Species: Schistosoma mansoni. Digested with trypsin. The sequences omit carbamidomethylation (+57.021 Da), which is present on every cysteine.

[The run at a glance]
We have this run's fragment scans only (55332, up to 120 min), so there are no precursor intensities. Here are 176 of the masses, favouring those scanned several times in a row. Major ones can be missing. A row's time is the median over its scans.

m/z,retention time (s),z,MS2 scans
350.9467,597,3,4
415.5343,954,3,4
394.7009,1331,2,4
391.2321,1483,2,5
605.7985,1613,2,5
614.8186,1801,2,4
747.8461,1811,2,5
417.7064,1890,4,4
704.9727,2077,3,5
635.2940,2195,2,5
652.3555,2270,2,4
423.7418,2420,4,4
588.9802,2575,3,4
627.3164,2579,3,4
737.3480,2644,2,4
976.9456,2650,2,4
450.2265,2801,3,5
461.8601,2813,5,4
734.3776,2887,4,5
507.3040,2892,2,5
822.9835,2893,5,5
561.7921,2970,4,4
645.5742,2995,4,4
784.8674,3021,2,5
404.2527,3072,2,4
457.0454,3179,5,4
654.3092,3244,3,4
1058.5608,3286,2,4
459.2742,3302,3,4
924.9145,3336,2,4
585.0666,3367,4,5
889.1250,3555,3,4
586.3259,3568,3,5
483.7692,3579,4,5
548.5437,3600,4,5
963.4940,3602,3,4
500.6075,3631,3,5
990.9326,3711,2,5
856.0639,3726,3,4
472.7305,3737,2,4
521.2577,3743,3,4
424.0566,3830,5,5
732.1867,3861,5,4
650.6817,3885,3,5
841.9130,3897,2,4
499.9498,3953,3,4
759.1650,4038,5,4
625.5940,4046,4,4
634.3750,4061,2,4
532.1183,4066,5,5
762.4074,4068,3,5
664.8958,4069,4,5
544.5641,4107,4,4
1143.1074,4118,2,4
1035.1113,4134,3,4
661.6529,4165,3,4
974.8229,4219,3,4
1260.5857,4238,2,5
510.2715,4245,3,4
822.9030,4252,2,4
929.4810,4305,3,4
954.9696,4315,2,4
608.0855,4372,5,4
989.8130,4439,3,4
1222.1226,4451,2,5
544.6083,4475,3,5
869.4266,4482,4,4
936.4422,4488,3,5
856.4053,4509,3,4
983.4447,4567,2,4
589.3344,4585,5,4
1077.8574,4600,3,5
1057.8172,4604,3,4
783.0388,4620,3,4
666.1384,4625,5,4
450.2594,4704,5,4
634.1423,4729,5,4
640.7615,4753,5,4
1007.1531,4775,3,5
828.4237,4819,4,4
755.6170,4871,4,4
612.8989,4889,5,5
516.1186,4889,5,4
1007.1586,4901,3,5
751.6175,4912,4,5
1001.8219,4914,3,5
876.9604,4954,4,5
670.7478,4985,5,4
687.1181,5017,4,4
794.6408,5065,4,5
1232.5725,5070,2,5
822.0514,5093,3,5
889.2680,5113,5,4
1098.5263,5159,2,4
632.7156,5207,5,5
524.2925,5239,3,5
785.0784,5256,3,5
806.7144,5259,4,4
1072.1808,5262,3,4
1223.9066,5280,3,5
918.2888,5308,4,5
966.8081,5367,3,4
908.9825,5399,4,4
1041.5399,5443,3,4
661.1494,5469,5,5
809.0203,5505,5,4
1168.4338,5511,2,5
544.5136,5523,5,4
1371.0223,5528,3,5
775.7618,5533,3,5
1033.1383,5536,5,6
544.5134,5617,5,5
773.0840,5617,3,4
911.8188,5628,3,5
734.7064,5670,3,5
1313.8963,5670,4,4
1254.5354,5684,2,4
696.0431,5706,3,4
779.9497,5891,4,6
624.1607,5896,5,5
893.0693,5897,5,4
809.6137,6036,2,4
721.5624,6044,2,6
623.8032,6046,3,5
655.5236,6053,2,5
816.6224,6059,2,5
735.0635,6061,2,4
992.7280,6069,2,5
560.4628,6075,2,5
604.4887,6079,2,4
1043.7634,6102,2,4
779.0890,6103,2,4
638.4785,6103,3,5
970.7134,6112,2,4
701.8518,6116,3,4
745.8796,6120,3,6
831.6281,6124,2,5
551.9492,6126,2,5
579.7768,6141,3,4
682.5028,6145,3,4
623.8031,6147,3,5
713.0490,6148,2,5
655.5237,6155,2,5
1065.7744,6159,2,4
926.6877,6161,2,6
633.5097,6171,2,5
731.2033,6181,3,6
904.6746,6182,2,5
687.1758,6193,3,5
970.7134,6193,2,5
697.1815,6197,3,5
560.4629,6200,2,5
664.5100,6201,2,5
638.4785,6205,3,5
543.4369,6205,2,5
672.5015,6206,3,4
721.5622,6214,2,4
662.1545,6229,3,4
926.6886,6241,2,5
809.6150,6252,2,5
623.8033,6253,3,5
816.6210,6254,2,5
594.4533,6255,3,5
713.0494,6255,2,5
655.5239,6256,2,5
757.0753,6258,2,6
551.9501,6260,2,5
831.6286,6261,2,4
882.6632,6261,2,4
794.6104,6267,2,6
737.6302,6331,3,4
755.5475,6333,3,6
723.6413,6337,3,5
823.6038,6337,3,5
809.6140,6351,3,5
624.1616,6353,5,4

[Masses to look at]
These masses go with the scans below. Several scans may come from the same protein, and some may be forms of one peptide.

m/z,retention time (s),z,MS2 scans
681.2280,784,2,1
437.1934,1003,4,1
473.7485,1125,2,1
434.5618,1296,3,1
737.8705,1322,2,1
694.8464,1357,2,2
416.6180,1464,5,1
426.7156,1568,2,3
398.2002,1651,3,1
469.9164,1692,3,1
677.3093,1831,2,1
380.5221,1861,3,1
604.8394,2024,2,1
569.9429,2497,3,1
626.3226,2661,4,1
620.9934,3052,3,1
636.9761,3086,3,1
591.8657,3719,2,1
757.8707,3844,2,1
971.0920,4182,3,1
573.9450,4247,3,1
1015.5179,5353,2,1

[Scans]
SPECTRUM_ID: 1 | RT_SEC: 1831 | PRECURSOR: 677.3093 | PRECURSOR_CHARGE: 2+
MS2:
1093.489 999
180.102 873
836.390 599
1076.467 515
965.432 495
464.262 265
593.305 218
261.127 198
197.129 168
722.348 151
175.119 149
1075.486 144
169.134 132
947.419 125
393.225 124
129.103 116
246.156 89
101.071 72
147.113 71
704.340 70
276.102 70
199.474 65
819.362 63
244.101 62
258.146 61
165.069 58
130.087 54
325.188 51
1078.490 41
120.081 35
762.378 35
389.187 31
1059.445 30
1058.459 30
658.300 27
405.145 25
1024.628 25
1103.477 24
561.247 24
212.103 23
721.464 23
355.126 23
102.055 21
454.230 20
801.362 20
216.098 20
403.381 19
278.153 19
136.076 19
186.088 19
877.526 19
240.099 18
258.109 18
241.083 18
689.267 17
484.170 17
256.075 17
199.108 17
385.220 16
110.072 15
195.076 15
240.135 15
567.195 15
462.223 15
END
Potential peptides:
1) LM[Oxidation]QENEEAFAR (confidence 99%)
Interpreted peaks: y9 1093.489 | y7 836.390 | y9-NH3 1076.467 | y8 965.432 | y4 464.262 | y5 593.305 | b2 261.127 | b2-CH4SO 197.129 | y6 722.348 | y1 175.119 | y9-H2O 1075.486 | y8-H2O 947.419 | y3 393.225 | y2 246.156 | immonium Q 101.071 | y6-H2O 704.340 | int. M[Oxidation]Q 276.102 | y7-NH3 819.362 | b3-CH4SO 325.188 | immonium F 120.081 | b3 389.187 | int. M[Oxidation]QE 405.145 | immonium E 102.055 | b4-CH4SO 454.230 | int. QE-H2O 240.099 | int. QE 258.109

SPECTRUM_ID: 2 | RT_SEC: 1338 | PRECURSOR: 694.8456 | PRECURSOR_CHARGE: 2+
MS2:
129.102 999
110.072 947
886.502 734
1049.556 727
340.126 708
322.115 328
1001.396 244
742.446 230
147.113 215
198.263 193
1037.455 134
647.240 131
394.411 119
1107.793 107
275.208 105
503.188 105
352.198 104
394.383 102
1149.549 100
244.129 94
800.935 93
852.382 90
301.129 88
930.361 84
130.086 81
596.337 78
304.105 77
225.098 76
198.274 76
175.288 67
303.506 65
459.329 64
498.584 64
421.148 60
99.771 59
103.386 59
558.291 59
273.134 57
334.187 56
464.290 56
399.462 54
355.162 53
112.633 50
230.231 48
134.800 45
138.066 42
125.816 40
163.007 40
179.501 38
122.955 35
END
Potential peptides: no reliable match

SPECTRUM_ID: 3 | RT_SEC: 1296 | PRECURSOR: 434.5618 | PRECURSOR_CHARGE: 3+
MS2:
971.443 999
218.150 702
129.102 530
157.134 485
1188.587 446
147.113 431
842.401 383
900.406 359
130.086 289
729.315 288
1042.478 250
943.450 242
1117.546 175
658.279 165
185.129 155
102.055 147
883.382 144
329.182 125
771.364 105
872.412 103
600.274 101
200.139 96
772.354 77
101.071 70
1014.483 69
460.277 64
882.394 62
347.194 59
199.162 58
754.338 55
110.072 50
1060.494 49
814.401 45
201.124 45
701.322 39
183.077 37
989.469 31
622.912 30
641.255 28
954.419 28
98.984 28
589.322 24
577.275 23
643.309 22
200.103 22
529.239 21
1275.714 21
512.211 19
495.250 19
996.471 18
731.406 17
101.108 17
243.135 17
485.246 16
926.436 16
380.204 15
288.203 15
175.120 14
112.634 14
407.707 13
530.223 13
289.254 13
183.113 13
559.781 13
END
Potential peptides:
1) LAQERDEIEAK (confidence 99%)
Interpreted peaks: y2 218.150 | y1-H2O 129.102 | a2 157.134 | y10 1188.587 | y1 147.113 | b7 842.401 | y1-NH3 130.086 | y9 1117.546 | b2 185.129 | immonium E 102.055 | y3-H2O 329.182 | y2-H2O 200.139 | immonium Q 101.071 | y4 460.277 | y3 347.194 | a7 814.401 | y2-NH3 201.124 | y5 589.322 | int. AQ 200.103 | int. QERD 529.239 | y8 2+ 495.250 | immonium K 101.108 | int. EI 243.135 | int. AQER 485.246 | int. ERDE 530.223

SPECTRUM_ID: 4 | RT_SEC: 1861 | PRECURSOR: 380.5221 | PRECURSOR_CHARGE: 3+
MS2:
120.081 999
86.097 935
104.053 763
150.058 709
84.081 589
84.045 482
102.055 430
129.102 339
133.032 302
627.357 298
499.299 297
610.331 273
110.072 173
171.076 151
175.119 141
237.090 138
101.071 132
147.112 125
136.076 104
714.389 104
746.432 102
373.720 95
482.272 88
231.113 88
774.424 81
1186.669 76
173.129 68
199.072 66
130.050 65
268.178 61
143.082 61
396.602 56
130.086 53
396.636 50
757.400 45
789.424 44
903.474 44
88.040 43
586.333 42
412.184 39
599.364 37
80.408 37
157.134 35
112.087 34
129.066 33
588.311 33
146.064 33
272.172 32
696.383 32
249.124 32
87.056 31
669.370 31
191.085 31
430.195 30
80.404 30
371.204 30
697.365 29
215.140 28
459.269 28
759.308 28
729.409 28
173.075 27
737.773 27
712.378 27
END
Potential peptides:
1) KRVDQFESM (confidence 99%)
Interpreted peaks: immonium F 120.081 | immonium M 104.053 | y1 150.058 | immonium K-NH3 84.081 | immonium E-H2O 84.045 | immonium E 102.055 | b5 627.357 | b4 499.299 | b5-NH3 610.331 | y2 237.090 | immonium Q 101.071 | a6 746.432 | b4-NH3 482.272 | b6 774.424 | b2-NH3 268.178 | b6-NH3 757.400 | b7 903.474 | immonium D 88.040 | a5 599.364 | immonium R-NH3 112.087 | int. RVD 371.204

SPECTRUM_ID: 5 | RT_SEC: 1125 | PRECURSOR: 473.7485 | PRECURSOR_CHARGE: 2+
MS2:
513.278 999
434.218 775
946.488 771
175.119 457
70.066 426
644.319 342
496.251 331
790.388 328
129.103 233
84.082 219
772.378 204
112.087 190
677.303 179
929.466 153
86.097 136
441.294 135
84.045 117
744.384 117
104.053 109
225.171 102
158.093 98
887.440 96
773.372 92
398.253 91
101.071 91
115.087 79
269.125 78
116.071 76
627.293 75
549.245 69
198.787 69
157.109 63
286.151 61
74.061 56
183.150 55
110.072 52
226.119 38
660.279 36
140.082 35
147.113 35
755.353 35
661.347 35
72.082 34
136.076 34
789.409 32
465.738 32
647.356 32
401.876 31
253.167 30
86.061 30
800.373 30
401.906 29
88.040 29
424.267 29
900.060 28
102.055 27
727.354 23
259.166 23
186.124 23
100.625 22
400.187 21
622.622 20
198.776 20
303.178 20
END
Potential peptides:
1) RLQDMQR (confidence 99%)
Interpreted peaks: b4 513.278 | y3 434.218 | precursor 946.488 | y1 175.119 | b5 644.319 | b4-NH3 496.251 | y6 790.388 | b6 772.378 | immonium R-NH3 112.087 | y5 677.303 | immonium L/I 86.097 | immonium Q-NH3 84.045 | a6 744.384 | immonium M 104.053 | y1-NH3 158.093 | b3 398.253 | immonium Q 101.071 | b5-NH3 627.293 | y4 549.245 | y1-H2O 157.109 | y2-NH3 286.151 | y5-NH3 660.279 | b6-NH3 755.353 | b2-NH3 253.167 | immonium D 88.040 | y2 303.178

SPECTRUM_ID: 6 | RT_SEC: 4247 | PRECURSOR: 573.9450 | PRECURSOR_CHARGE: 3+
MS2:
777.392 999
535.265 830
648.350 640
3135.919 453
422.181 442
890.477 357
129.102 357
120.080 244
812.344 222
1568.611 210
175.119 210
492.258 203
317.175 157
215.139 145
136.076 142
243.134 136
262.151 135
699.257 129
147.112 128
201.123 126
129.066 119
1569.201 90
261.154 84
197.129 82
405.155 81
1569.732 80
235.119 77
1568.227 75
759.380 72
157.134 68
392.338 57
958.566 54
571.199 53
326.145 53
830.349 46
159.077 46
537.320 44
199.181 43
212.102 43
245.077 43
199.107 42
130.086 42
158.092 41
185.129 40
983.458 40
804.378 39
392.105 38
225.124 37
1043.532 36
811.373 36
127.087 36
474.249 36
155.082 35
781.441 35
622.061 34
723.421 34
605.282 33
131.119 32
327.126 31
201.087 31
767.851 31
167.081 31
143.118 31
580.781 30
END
Potential peptides:
1) GAGTDEDALIEILCSR (confidence 99%)
Interpreted peaks: y6 777.392 | y4 535.265 | y5 648.350 | y3 422.181 | y7 890.477 | b9-H2O 812.344 | y1 175.119 | int. IE-CO 215.139 | int. IE 243.134 | y2 262.151 | b8-H2O 699.257 | b2 129.066 | y3-NH3 405.155 | y6-H2O 759.380 | int. AL-CO 157.134 | b9 830.349 | int. GT 159.077 | int. DE 245.077 | a3 158.092 | int. AL 185.129 | int. IE-H2O 225.124

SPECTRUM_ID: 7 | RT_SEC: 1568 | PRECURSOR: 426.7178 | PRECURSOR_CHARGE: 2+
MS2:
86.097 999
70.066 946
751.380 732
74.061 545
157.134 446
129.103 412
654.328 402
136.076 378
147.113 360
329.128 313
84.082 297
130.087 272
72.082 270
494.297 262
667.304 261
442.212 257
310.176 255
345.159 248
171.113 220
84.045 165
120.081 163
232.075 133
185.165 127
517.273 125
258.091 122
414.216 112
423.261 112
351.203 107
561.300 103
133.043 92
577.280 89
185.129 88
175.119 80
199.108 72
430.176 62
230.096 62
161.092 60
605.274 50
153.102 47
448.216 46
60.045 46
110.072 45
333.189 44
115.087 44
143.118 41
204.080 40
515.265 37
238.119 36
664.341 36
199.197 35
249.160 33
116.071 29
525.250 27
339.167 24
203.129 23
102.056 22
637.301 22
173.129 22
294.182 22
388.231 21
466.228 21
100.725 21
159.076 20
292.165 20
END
Potential peptides:
1) TPCALYK (confidence 99%)
Interpreted peaks: immonium L/I 86.097 | immonium P 70.066 | y6 751.380 | a1 74.061 | int. AL-CO 157.134 | y1-H2O 129.103 | y5 654.328 | immonium Y 136.076 | y1 147.113 | int. PCA 329.128 | immonium K-NH3 84.082 | y1-NH3 130.087 | y4 494.297 | int. PCAL 442.212 | y2 310.176 | int. CAL 345.159 | a2 171.113 | int. CA 232.075 | int. PC 258.091 | y3 423.261 | immonium C(cam) 133.043 | int. AL 185.129 | b2 199.108 | b4 430.176 | int. PC-CO 230.096 | int. PCALY 605.274 | int. CA-CO 204.080 | b5-H2O 525.250 | y5-NH3 637.301 | y2-H2O 292.165

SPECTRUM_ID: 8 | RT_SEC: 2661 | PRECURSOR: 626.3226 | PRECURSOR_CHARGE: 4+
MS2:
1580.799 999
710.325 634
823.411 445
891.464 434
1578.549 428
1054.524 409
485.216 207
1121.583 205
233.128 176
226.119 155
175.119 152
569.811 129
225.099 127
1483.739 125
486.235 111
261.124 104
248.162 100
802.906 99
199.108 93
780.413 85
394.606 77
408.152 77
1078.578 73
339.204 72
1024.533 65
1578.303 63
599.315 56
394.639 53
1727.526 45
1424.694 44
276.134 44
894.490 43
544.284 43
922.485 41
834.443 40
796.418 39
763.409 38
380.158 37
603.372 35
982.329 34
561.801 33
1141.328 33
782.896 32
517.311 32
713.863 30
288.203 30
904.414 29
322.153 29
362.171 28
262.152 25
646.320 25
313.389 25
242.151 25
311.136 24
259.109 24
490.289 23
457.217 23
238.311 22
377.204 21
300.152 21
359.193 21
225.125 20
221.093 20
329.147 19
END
Potential peptides:
1) SHPYPQIVPGSSNPPFPRPGSQR (confidence 99%)
Interpreted peaks: y15 1580.799 | b6 710.325 | b7 823.411 | b4 485.216 | y10-NH3 1121.583 | int. PY-CO 233.128 | int. PQ 226.119 | y1 175.119 | y10 2+ 569.811 | b2 225.099 | y14 1483.739 | int. PYPQ 486.235 | int. PY 261.124 | y7-NH3 780.413 | int. PQI 339.204 | y9-NH3 1024.533 | int. PYPQI 599.315 | a8 894.490 | y5 544.284 | b8 922.485 | y13 2+ 713.863 | b3 322.153 | int. QI 242.151 | a4 457.217 | int. PGSS 329.147

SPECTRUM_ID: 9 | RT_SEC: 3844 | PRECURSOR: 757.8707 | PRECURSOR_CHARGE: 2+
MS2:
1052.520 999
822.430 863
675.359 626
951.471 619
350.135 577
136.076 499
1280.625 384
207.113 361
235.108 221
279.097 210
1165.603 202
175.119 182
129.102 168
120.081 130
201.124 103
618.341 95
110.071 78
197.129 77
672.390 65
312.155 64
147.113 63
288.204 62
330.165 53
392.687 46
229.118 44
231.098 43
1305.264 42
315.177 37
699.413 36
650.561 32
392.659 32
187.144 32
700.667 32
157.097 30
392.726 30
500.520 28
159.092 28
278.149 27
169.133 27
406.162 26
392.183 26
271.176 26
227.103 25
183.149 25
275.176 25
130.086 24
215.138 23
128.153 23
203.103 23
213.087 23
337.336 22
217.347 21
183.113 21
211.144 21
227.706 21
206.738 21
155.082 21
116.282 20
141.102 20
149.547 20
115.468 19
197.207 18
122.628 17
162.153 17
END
Potential peptides:
1) AYDLTEFGGCILR (confidence 99%)
Interpreted peaks: y9 1052.520 | y7 822.430 | y6 675.359 | y8 951.471 | b3 350.135 | immonium Y 136.076 | y11 1280.625 | a2 207.113 | b2 235.108 | int. YD 279.097 | y10 1165.603 | y1 175.119 | immonium F 120.081 | int. DL-CO 201.124 | y5 618.341 | int. LT-H2O 197.129 | int. DLT-H2O 312.155 | y2 288.204 | int. DLT 330.165 | int. DL 229.118 | int. TE 231.098 | int. LT-CO 187.144 | int. YDL 392.183 | y2-NH3 271.176 | int. LT 215.138 | int. TE-CO 203.103 | int. TE-H2O 213.087

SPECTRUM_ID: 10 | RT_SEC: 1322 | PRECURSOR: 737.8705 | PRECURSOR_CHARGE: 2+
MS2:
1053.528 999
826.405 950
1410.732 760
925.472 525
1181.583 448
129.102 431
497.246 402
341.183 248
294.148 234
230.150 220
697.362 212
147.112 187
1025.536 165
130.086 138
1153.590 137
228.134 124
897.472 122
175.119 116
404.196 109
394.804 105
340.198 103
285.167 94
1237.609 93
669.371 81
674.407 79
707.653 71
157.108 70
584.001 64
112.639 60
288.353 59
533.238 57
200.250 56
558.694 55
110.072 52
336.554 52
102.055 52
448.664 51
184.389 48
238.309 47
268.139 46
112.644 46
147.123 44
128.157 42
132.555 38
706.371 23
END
Potential peptides:
1) RQPDSIEVQQM[Oxidation]K (confidence 99%)
Interpreted peaks: b9 1053.528 | b7 826.405 | b8 925.472 | b10 1181.583 | y1-H2O 129.102 | b4 497.246 | y2 294.148 | y2-CH4SO 230.150 | b6 697.362 | y1 147.112 | a9 1025.536 | y1-NH3 130.086 | a10 1153.590 | int. VQ 228.134 | a8 897.472 | y3-H2O 404.196 | b2 285.167 | a6 669.371 | y4-NH3 533.238 | immonium E 102.055 | b2-NH3 268.139

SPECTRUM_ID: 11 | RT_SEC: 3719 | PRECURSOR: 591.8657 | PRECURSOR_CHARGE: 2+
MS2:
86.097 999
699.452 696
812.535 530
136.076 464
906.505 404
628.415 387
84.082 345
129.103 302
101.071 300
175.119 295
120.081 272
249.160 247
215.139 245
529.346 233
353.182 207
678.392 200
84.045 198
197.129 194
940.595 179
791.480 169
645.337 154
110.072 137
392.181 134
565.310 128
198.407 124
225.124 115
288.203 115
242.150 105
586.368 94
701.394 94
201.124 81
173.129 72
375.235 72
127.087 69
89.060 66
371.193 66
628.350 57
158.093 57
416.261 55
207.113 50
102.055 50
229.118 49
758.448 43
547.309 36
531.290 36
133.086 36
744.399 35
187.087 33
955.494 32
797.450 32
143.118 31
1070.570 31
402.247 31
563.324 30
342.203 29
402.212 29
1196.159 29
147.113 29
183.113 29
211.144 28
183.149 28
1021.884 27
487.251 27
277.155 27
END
Potential peptides:
1) ELQLAVLQIR (confidence 99%)
Interpreted peaks: immonium L/I 86.097 | y6 699.452 | y7 812.535 | y5 628.415 | immonium Q 101.071 | y1 175.119 | a2 215.139 | y4 529.346 | b3-H2O 353.182 | immonium E-H2O 84.045 | y8 940.595 | b2-H2O 225.124 | y2 288.203 | int. LQ 242.150 | b3 371.193 | y1-NH3 158.093 | y3 416.261 | a1 102.055

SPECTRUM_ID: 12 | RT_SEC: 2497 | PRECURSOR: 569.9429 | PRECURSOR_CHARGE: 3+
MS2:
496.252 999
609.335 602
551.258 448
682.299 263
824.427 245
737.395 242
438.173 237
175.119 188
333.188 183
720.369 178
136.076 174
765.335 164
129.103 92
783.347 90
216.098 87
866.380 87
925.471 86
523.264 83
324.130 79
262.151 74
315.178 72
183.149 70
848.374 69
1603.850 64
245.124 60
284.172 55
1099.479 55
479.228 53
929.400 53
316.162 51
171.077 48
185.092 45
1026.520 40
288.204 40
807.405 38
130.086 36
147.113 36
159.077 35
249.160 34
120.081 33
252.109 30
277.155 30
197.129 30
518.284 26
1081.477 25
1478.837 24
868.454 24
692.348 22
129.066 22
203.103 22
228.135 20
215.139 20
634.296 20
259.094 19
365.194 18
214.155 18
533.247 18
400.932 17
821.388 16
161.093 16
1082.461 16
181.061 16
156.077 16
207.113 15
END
Potential peptides:
1) DAHNLMTTSQIYASR (confidence 99%)
Interpreted peaks: y4 496.252 | y5 609.335 | b5 551.258 | b6 682.299 | y7 824.427 | y6 737.395 | b4 438.173 | y1 175.119 | y3 333.188 | y6-NH3 720.369 | immonium Y 136.076 | b7-H2O 765.335 | b7 783.347 | int. SQ 216.098 | b8-H2O 866.380 | y8 925.471 | a5 523.264 | b3 324.130 | y2 262.151 | y3-H2O 315.178 | y2-NH3 245.124 | b10 1099.479 | y4-NH3 479.228 | y3-NH3 316.162 | int. TT-H2O 185.092 | y9 1026.520 | y7-NH3 807.405 | a2 159.077 | int. IY-CO 249.160 | int. HN 252.109 | int. IY 277.155 | b10-H2O 1081.477 | int. TT 203.103 | int. NL 228.135 | int. HNL 365.194 | b5-H2O 533.247 | b10-NH3 1082.461

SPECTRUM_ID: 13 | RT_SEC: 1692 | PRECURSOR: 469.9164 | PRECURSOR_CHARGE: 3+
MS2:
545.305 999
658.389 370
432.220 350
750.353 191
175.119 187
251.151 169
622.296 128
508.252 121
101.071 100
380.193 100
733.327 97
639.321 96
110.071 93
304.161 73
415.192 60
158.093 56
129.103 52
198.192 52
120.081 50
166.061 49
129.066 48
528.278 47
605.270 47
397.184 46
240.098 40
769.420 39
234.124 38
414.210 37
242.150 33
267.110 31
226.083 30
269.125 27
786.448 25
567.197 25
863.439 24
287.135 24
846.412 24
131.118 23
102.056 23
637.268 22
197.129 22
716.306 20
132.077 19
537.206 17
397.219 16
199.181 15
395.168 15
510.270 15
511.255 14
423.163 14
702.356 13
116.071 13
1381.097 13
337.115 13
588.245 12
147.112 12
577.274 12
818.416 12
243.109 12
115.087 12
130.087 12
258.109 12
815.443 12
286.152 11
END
Potential peptides:
1) IHEQNQLLQER (confidence 99%)
Interpreted peaks: y4 545.305 | y5 658.389 | y3 432.220 | b6 750.353 | y1 175.119 | b2 251.151 | b5 622.296 | b4 508.252 | immonium Q 101.071 | b3 380.193 | b6-NH3 733.327 | y10-NH3 2+ 639.321 | immonium H 110.071 | y2 304.161 | y3-NH3 415.192 | y1-NH3 158.093 | y4-NH3 528.278 | b5-NH3 605.270 | int. EQ-H2O 240.098 | y6-NH3 769.420 | y3-H2O 414.210 | int. QL 242.150 | int. HE 267.110 | y6 786.448 | b7 863.439 | y2-NH3 287.135 | b7-NH3 846.412 | immonium E 102.056 | int. HEQ 395.168 | int. QN 243.109 | int. EQ 258.109 | y2-H2O 286.152

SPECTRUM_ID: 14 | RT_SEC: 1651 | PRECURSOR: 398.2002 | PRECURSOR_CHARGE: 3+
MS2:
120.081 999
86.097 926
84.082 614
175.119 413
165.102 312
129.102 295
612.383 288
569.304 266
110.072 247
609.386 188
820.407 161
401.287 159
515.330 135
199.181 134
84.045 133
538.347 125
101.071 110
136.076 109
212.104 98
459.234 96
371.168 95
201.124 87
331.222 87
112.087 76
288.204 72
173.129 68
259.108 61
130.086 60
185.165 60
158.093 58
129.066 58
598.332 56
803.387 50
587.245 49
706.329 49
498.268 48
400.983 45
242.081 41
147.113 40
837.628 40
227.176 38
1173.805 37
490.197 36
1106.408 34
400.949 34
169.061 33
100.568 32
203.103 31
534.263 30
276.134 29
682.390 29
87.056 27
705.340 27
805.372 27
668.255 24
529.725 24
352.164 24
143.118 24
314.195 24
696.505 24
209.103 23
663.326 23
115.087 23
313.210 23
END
Potential peptides:
1) FQPPNYDRR (confidence 95%)
Interpreted peaks: immonium F 120.081 | y1 175.119 | y6 820.407 | immonium Q-NH3 84.045 | immonium Q 101.071 | immonium Y 136.076 | y7 2+ 459.234 | y2 331.222 | immonium R-NH3 112.087 | b2-NH3 259.108 | y1-NH3 158.093 | y6-NH3 803.387 | int. PPNYD 587.245 | y5-NH3 706.329 | int. PNYD 490.197 | b2 276.134 | immonium N 87.056 | y5-H2O 705.340 | y2-NH3 314.195 | y2-H2O 313.210

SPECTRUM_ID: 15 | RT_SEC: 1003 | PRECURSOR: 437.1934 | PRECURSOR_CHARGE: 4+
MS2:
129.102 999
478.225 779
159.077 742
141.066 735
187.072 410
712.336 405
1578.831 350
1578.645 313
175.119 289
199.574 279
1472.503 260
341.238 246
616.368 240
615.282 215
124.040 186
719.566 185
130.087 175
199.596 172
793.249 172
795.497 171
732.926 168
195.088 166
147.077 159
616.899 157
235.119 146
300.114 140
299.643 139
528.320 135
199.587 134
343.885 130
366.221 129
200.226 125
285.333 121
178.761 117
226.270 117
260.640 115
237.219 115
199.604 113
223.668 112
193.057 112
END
Potential peptides:
1) GEDSSNHHGLPHSSER (confidence 90%)
Interpreted peaks: y4 478.225 | a2 159.077 | b2 187.072 | y6 712.336 | y1 175.119 | y5 615.282

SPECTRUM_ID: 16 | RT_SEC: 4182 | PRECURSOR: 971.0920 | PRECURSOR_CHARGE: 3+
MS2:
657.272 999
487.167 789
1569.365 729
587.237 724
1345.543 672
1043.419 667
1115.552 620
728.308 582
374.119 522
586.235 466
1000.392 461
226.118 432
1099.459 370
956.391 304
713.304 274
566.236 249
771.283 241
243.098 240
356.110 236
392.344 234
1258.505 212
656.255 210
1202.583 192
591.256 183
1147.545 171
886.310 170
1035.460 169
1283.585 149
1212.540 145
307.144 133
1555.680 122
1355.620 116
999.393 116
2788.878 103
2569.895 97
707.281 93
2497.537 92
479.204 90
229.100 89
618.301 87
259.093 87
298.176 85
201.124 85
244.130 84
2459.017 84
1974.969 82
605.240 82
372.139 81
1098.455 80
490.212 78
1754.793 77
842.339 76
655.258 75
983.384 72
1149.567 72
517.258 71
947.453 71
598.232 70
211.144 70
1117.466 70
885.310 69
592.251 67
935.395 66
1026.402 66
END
Potential peptides:
1) GSVYPMFNDFPTPISSQSNEFSGSCR (confidence 90%)
Interpreted peaks: y12 1345.543 | y9 1043.419 | y10 2+ 586.235 | b3-H2O 226.118 | y8 956.391 | y6 713.304 | y5 566.236 | y11 1258.505 | y14 1555.680 | y4 479.204 | int. PIS 298.176 | b3 244.130 | int. PMFND 605.240 | int. PMFN 490.212 | y7 842.339 | y9-NH3 1026.402

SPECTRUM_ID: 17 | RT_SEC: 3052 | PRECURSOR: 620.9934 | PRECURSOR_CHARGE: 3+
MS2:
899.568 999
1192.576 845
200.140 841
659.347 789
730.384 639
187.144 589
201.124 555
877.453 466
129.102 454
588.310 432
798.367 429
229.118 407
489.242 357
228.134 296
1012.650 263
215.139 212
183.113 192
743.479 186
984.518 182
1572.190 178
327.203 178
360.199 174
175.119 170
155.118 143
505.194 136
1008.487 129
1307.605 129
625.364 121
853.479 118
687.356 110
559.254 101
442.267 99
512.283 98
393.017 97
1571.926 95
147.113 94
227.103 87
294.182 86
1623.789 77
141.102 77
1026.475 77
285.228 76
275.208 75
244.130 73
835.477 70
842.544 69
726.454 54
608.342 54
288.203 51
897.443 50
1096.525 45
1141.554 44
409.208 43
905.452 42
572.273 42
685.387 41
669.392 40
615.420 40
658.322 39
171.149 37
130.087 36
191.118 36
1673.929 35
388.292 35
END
Potential peptides:
1) NIVVKDPSMFAAVENAR (confidence 99%)
Interpreted peaks: y11 1192.576 | a2 200.140 | y6 659.347 | y7 730.384 | int. VE-CO 201.124 | y8 877.453 | y5 588.310 | int. VE 229.118 | y4 489.242 | b2 228.134 | b9 984.518 | b3 327.203 | y3 360.199 | y1 175.119 | y9 1008.487 | y12 1307.605 | b8 853.479 | int. VVKD 442.267 | int. KD 244.130 | b6 669.392

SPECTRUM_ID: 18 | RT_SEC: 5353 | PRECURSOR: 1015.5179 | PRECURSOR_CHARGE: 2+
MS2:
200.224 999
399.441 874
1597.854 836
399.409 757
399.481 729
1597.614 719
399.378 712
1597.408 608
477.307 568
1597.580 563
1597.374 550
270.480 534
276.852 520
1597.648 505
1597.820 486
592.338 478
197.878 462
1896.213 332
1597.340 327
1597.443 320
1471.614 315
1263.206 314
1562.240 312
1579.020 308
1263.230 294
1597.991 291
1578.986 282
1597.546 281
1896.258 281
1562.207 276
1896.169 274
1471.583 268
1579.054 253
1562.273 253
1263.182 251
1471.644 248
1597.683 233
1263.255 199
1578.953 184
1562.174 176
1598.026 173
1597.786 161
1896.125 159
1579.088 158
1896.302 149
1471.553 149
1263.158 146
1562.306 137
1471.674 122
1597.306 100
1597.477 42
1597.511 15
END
Potential peptides: no reliable match

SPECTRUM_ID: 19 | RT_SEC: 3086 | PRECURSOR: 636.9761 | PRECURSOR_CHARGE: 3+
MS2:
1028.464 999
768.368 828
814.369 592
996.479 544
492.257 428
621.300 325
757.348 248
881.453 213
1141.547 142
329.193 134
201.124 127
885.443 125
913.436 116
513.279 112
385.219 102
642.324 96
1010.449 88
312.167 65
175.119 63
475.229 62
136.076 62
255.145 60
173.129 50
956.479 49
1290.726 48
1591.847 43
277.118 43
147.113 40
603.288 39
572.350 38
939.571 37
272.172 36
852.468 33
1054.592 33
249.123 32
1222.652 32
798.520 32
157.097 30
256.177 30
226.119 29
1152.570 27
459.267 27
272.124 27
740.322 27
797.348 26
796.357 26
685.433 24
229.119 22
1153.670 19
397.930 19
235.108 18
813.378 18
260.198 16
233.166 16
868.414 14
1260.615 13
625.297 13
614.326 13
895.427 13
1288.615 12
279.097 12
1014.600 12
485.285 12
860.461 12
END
Potential peptides:
1) RVEQEDGVDIFEYGPR (confidence 99%)
Interpreted peaks: b9 1028.464 | y6 768.368 | b7 814.369 | y8 996.479 | y4 492.257 | y5 621.300 | b6 757.348 | y7 881.453 | b10 1141.547 | y3 329.193 | int. VE-CO 201.124 | a8 885.443 | b8 913.436 | b4 513.279 | b3 385.219 | b5 642.324 | b9-H2O 1010.449 | y3-NH3 312.167 | y1 175.119 | y4-NH3 475.229 | immonium Y 136.076 | y2-NH3 255.145 | int. FE 277.118 | y5-H2O 603.288 | y2 272.172 | int. FE-CO 249.123 | int. GV 157.097 | b2 256.177 | y10 1152.570 | int. DGV 272.124 | b6-NH3 740.322 | b7-NH3 797.348 | b7-H2O 796.357 | int. VE 229.119 | a11 1260.615 | b5-NH3 625.297 | a5 614.326 | b8-H2O 895.427 | b11 1288.615 | a4 485.285

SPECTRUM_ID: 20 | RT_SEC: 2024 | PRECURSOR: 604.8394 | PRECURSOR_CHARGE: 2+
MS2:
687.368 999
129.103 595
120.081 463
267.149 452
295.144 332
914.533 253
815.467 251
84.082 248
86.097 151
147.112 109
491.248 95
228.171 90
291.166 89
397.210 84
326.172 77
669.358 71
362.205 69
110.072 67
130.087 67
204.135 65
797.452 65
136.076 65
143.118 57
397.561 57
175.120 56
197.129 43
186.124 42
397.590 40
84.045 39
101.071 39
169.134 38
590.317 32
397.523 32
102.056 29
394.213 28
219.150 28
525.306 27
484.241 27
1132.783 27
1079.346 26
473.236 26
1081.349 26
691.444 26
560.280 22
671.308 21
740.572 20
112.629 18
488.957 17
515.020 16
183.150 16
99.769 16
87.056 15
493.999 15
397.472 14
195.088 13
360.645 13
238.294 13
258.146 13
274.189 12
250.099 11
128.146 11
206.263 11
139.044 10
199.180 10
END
Potential peptides:
1) FFVKPVEASGK (confidence 99%)
Interpreted peaks: y7 687.368 | y1-H2O 129.103 | immonium F 120.081 | a2 267.149 | b2 295.144 | y9 914.533 | y8 815.467 | immonium K-NH3 84.082 | y1 147.112 | y5 491.248 | int. VK 228.171 | y3 291.166 | int. PVEA 397.210 | int. PVE 326.172 | y7-H2O 669.358 | y4 362.205 | y1-NH3 130.087 | y2 204.135 | y8-H2O 797.452 | int. PV 197.129 | y2-H2O 186.124 | immonium E-H2O 84.045 | int. PV-CO 169.134 | y6 590.317 | immonium E 102.056 | b3 394.213 | int. PVEAS 484.241 | y5-H2O 473.236

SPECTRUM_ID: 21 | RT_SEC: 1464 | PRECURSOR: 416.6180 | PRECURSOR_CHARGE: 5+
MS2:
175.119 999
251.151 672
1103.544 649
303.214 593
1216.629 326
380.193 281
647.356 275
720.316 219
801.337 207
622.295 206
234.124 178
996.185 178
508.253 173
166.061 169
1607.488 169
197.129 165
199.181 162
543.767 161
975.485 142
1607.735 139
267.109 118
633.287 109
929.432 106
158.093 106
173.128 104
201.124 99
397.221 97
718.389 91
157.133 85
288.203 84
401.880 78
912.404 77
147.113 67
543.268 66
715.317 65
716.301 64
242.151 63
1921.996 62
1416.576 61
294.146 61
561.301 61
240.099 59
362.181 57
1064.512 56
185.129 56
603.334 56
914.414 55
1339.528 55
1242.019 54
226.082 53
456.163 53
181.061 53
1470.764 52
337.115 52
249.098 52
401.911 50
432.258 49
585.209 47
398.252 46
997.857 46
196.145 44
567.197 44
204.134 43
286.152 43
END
Compared with scan 13, the neutral mass is about 671.33 Da heavier. Shared peaks include scan 13's b2, b3, b4, b5 and y1. Moved by the same mass: that scan's y2 to 975.485 (y7 here), y3 to 1103.544 (y8 here), y4 to 1216.629 (y9 here).
Potential peptides:
1) IHEQNQLLQEREEEKR (confidence 99%)
Interpreted peaks: y1 175.119 | b2 251.151 | y8 1103.544 | y2 303.214 | y9 1216.629 | b3 380.193 | b5 622.295 | b4 508.253 | y8-NH3 2+ 543.767 | y7 975.485 | int. HE 267.109 | y1-NH3 158.093 | y8-H2O 2+ 543.268 | int. QL 242.151 | y4 561.301 | b3-H2O 362.181 | int. HE-H2O 249.098 | y3 432.258 | int. ER 286.152

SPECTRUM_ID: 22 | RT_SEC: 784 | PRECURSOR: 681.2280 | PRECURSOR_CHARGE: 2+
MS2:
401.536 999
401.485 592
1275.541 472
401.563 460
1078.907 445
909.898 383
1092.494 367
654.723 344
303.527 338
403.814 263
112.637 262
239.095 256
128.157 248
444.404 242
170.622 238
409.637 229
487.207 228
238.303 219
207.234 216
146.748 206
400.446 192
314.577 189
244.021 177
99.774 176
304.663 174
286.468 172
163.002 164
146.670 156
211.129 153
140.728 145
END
Potential peptides: none found

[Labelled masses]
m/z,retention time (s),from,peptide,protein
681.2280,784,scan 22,unlabelled,-
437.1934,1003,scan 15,GEDSSNHHGLPHSSER,C2H2-type domain-containing protein (A0A5K4F108)
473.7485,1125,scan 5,RLQDMQR,Putative merlin/moesin/ezrin/radixin (G4VND1)
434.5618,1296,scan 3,LAQERDEIEAK,Putative merlin/moesin/ezrin/radixin (G4VND1)
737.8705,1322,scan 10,RQPDSIEVQQM[Oxidation]K,Putative merlin/moesin/ezrin/radixin (G4VND1)
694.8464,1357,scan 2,unlabelled,-
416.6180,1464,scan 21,IHEQNQLLQEREEEKR,Putative merlin/moesin/ezrin/radixin (G4VND1)
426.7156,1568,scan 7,TPCALYK,ML domain-containing protein (A0A3Q0KU93)
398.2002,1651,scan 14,FQPPNYDRR,C2H2-type domain-containing protein (A0A5K4F108)
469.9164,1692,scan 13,IHEQNQLLQER,Putative merlin/moesin/ezrin/radixin (G4VND1)
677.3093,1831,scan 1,LM[Oxidation]QENEEAFAR,Putative merlin/moesin/ezrin/radixin (G4VND1)
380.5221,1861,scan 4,KRVDQFESM,Putative merlin/moesin/ezrin/radixin (G4VND1)
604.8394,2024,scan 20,FFVKPVEASGK,Putative merlin/moesin/ezrin/radixin (G4VND1)
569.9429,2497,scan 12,DAHNLMTTSQIYASR,Proteasome assembly chaperone 2 (G4V7G3)
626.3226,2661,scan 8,SHPYPQIVPGSSNPPFPRPGSQR,C2H2-type domain-containing protein (A0A5K4F108)
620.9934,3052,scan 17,NIVVKDPSMFAAVENAR,C2H2-type domain-containing protein (A0A5K4F108)
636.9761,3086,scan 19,RVEQEDGVDIFEYGPR,C2H2-type domain-containing protein (A0A5K4F108)
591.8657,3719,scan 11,ELQLAVLQIR,Proteasome assembly chaperone 2 (G4V7G3)
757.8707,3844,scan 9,AYDLTEFGGCILR,RRM domain-containing protein (A0A5K4FDU6)
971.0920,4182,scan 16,GSVYPMFNDFPTPISSQSNEFSGSCR,Annexin (G4VI66)
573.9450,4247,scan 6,GAGTDEDALIEILCSR,Annexin (G4VI66)
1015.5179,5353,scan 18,unlabelled,-

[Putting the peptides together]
- Scans 1, 3, 4, 5, 10, 13, 20 and 21: 8 peptides of Putative merlin/moesin/ezrin/radixin (G4VND1). These scans cover residues 254-264, 294-305, 335-352, 405-431 and 535-543 of its 543 residues.
- Scans 6 and 16: 2 peptides of Annexin (G4VI66). These scans cover residues 192-217 and 328-343 of its 545 residues.
- Scans 8, 14, 15, 17 and 19: 5 peptides of C2H2-type domain-containing protein (A0A5K4F108). These scans cover residues 35-57, 234-249, 267-282, 314-322 and 799-815 of its 926 residues.
- Scans 11 and 12: 2 peptides of Proteasome assembly chaperone 2 (G4V7G3). These scans cover residues 71-95 of its 266 residues.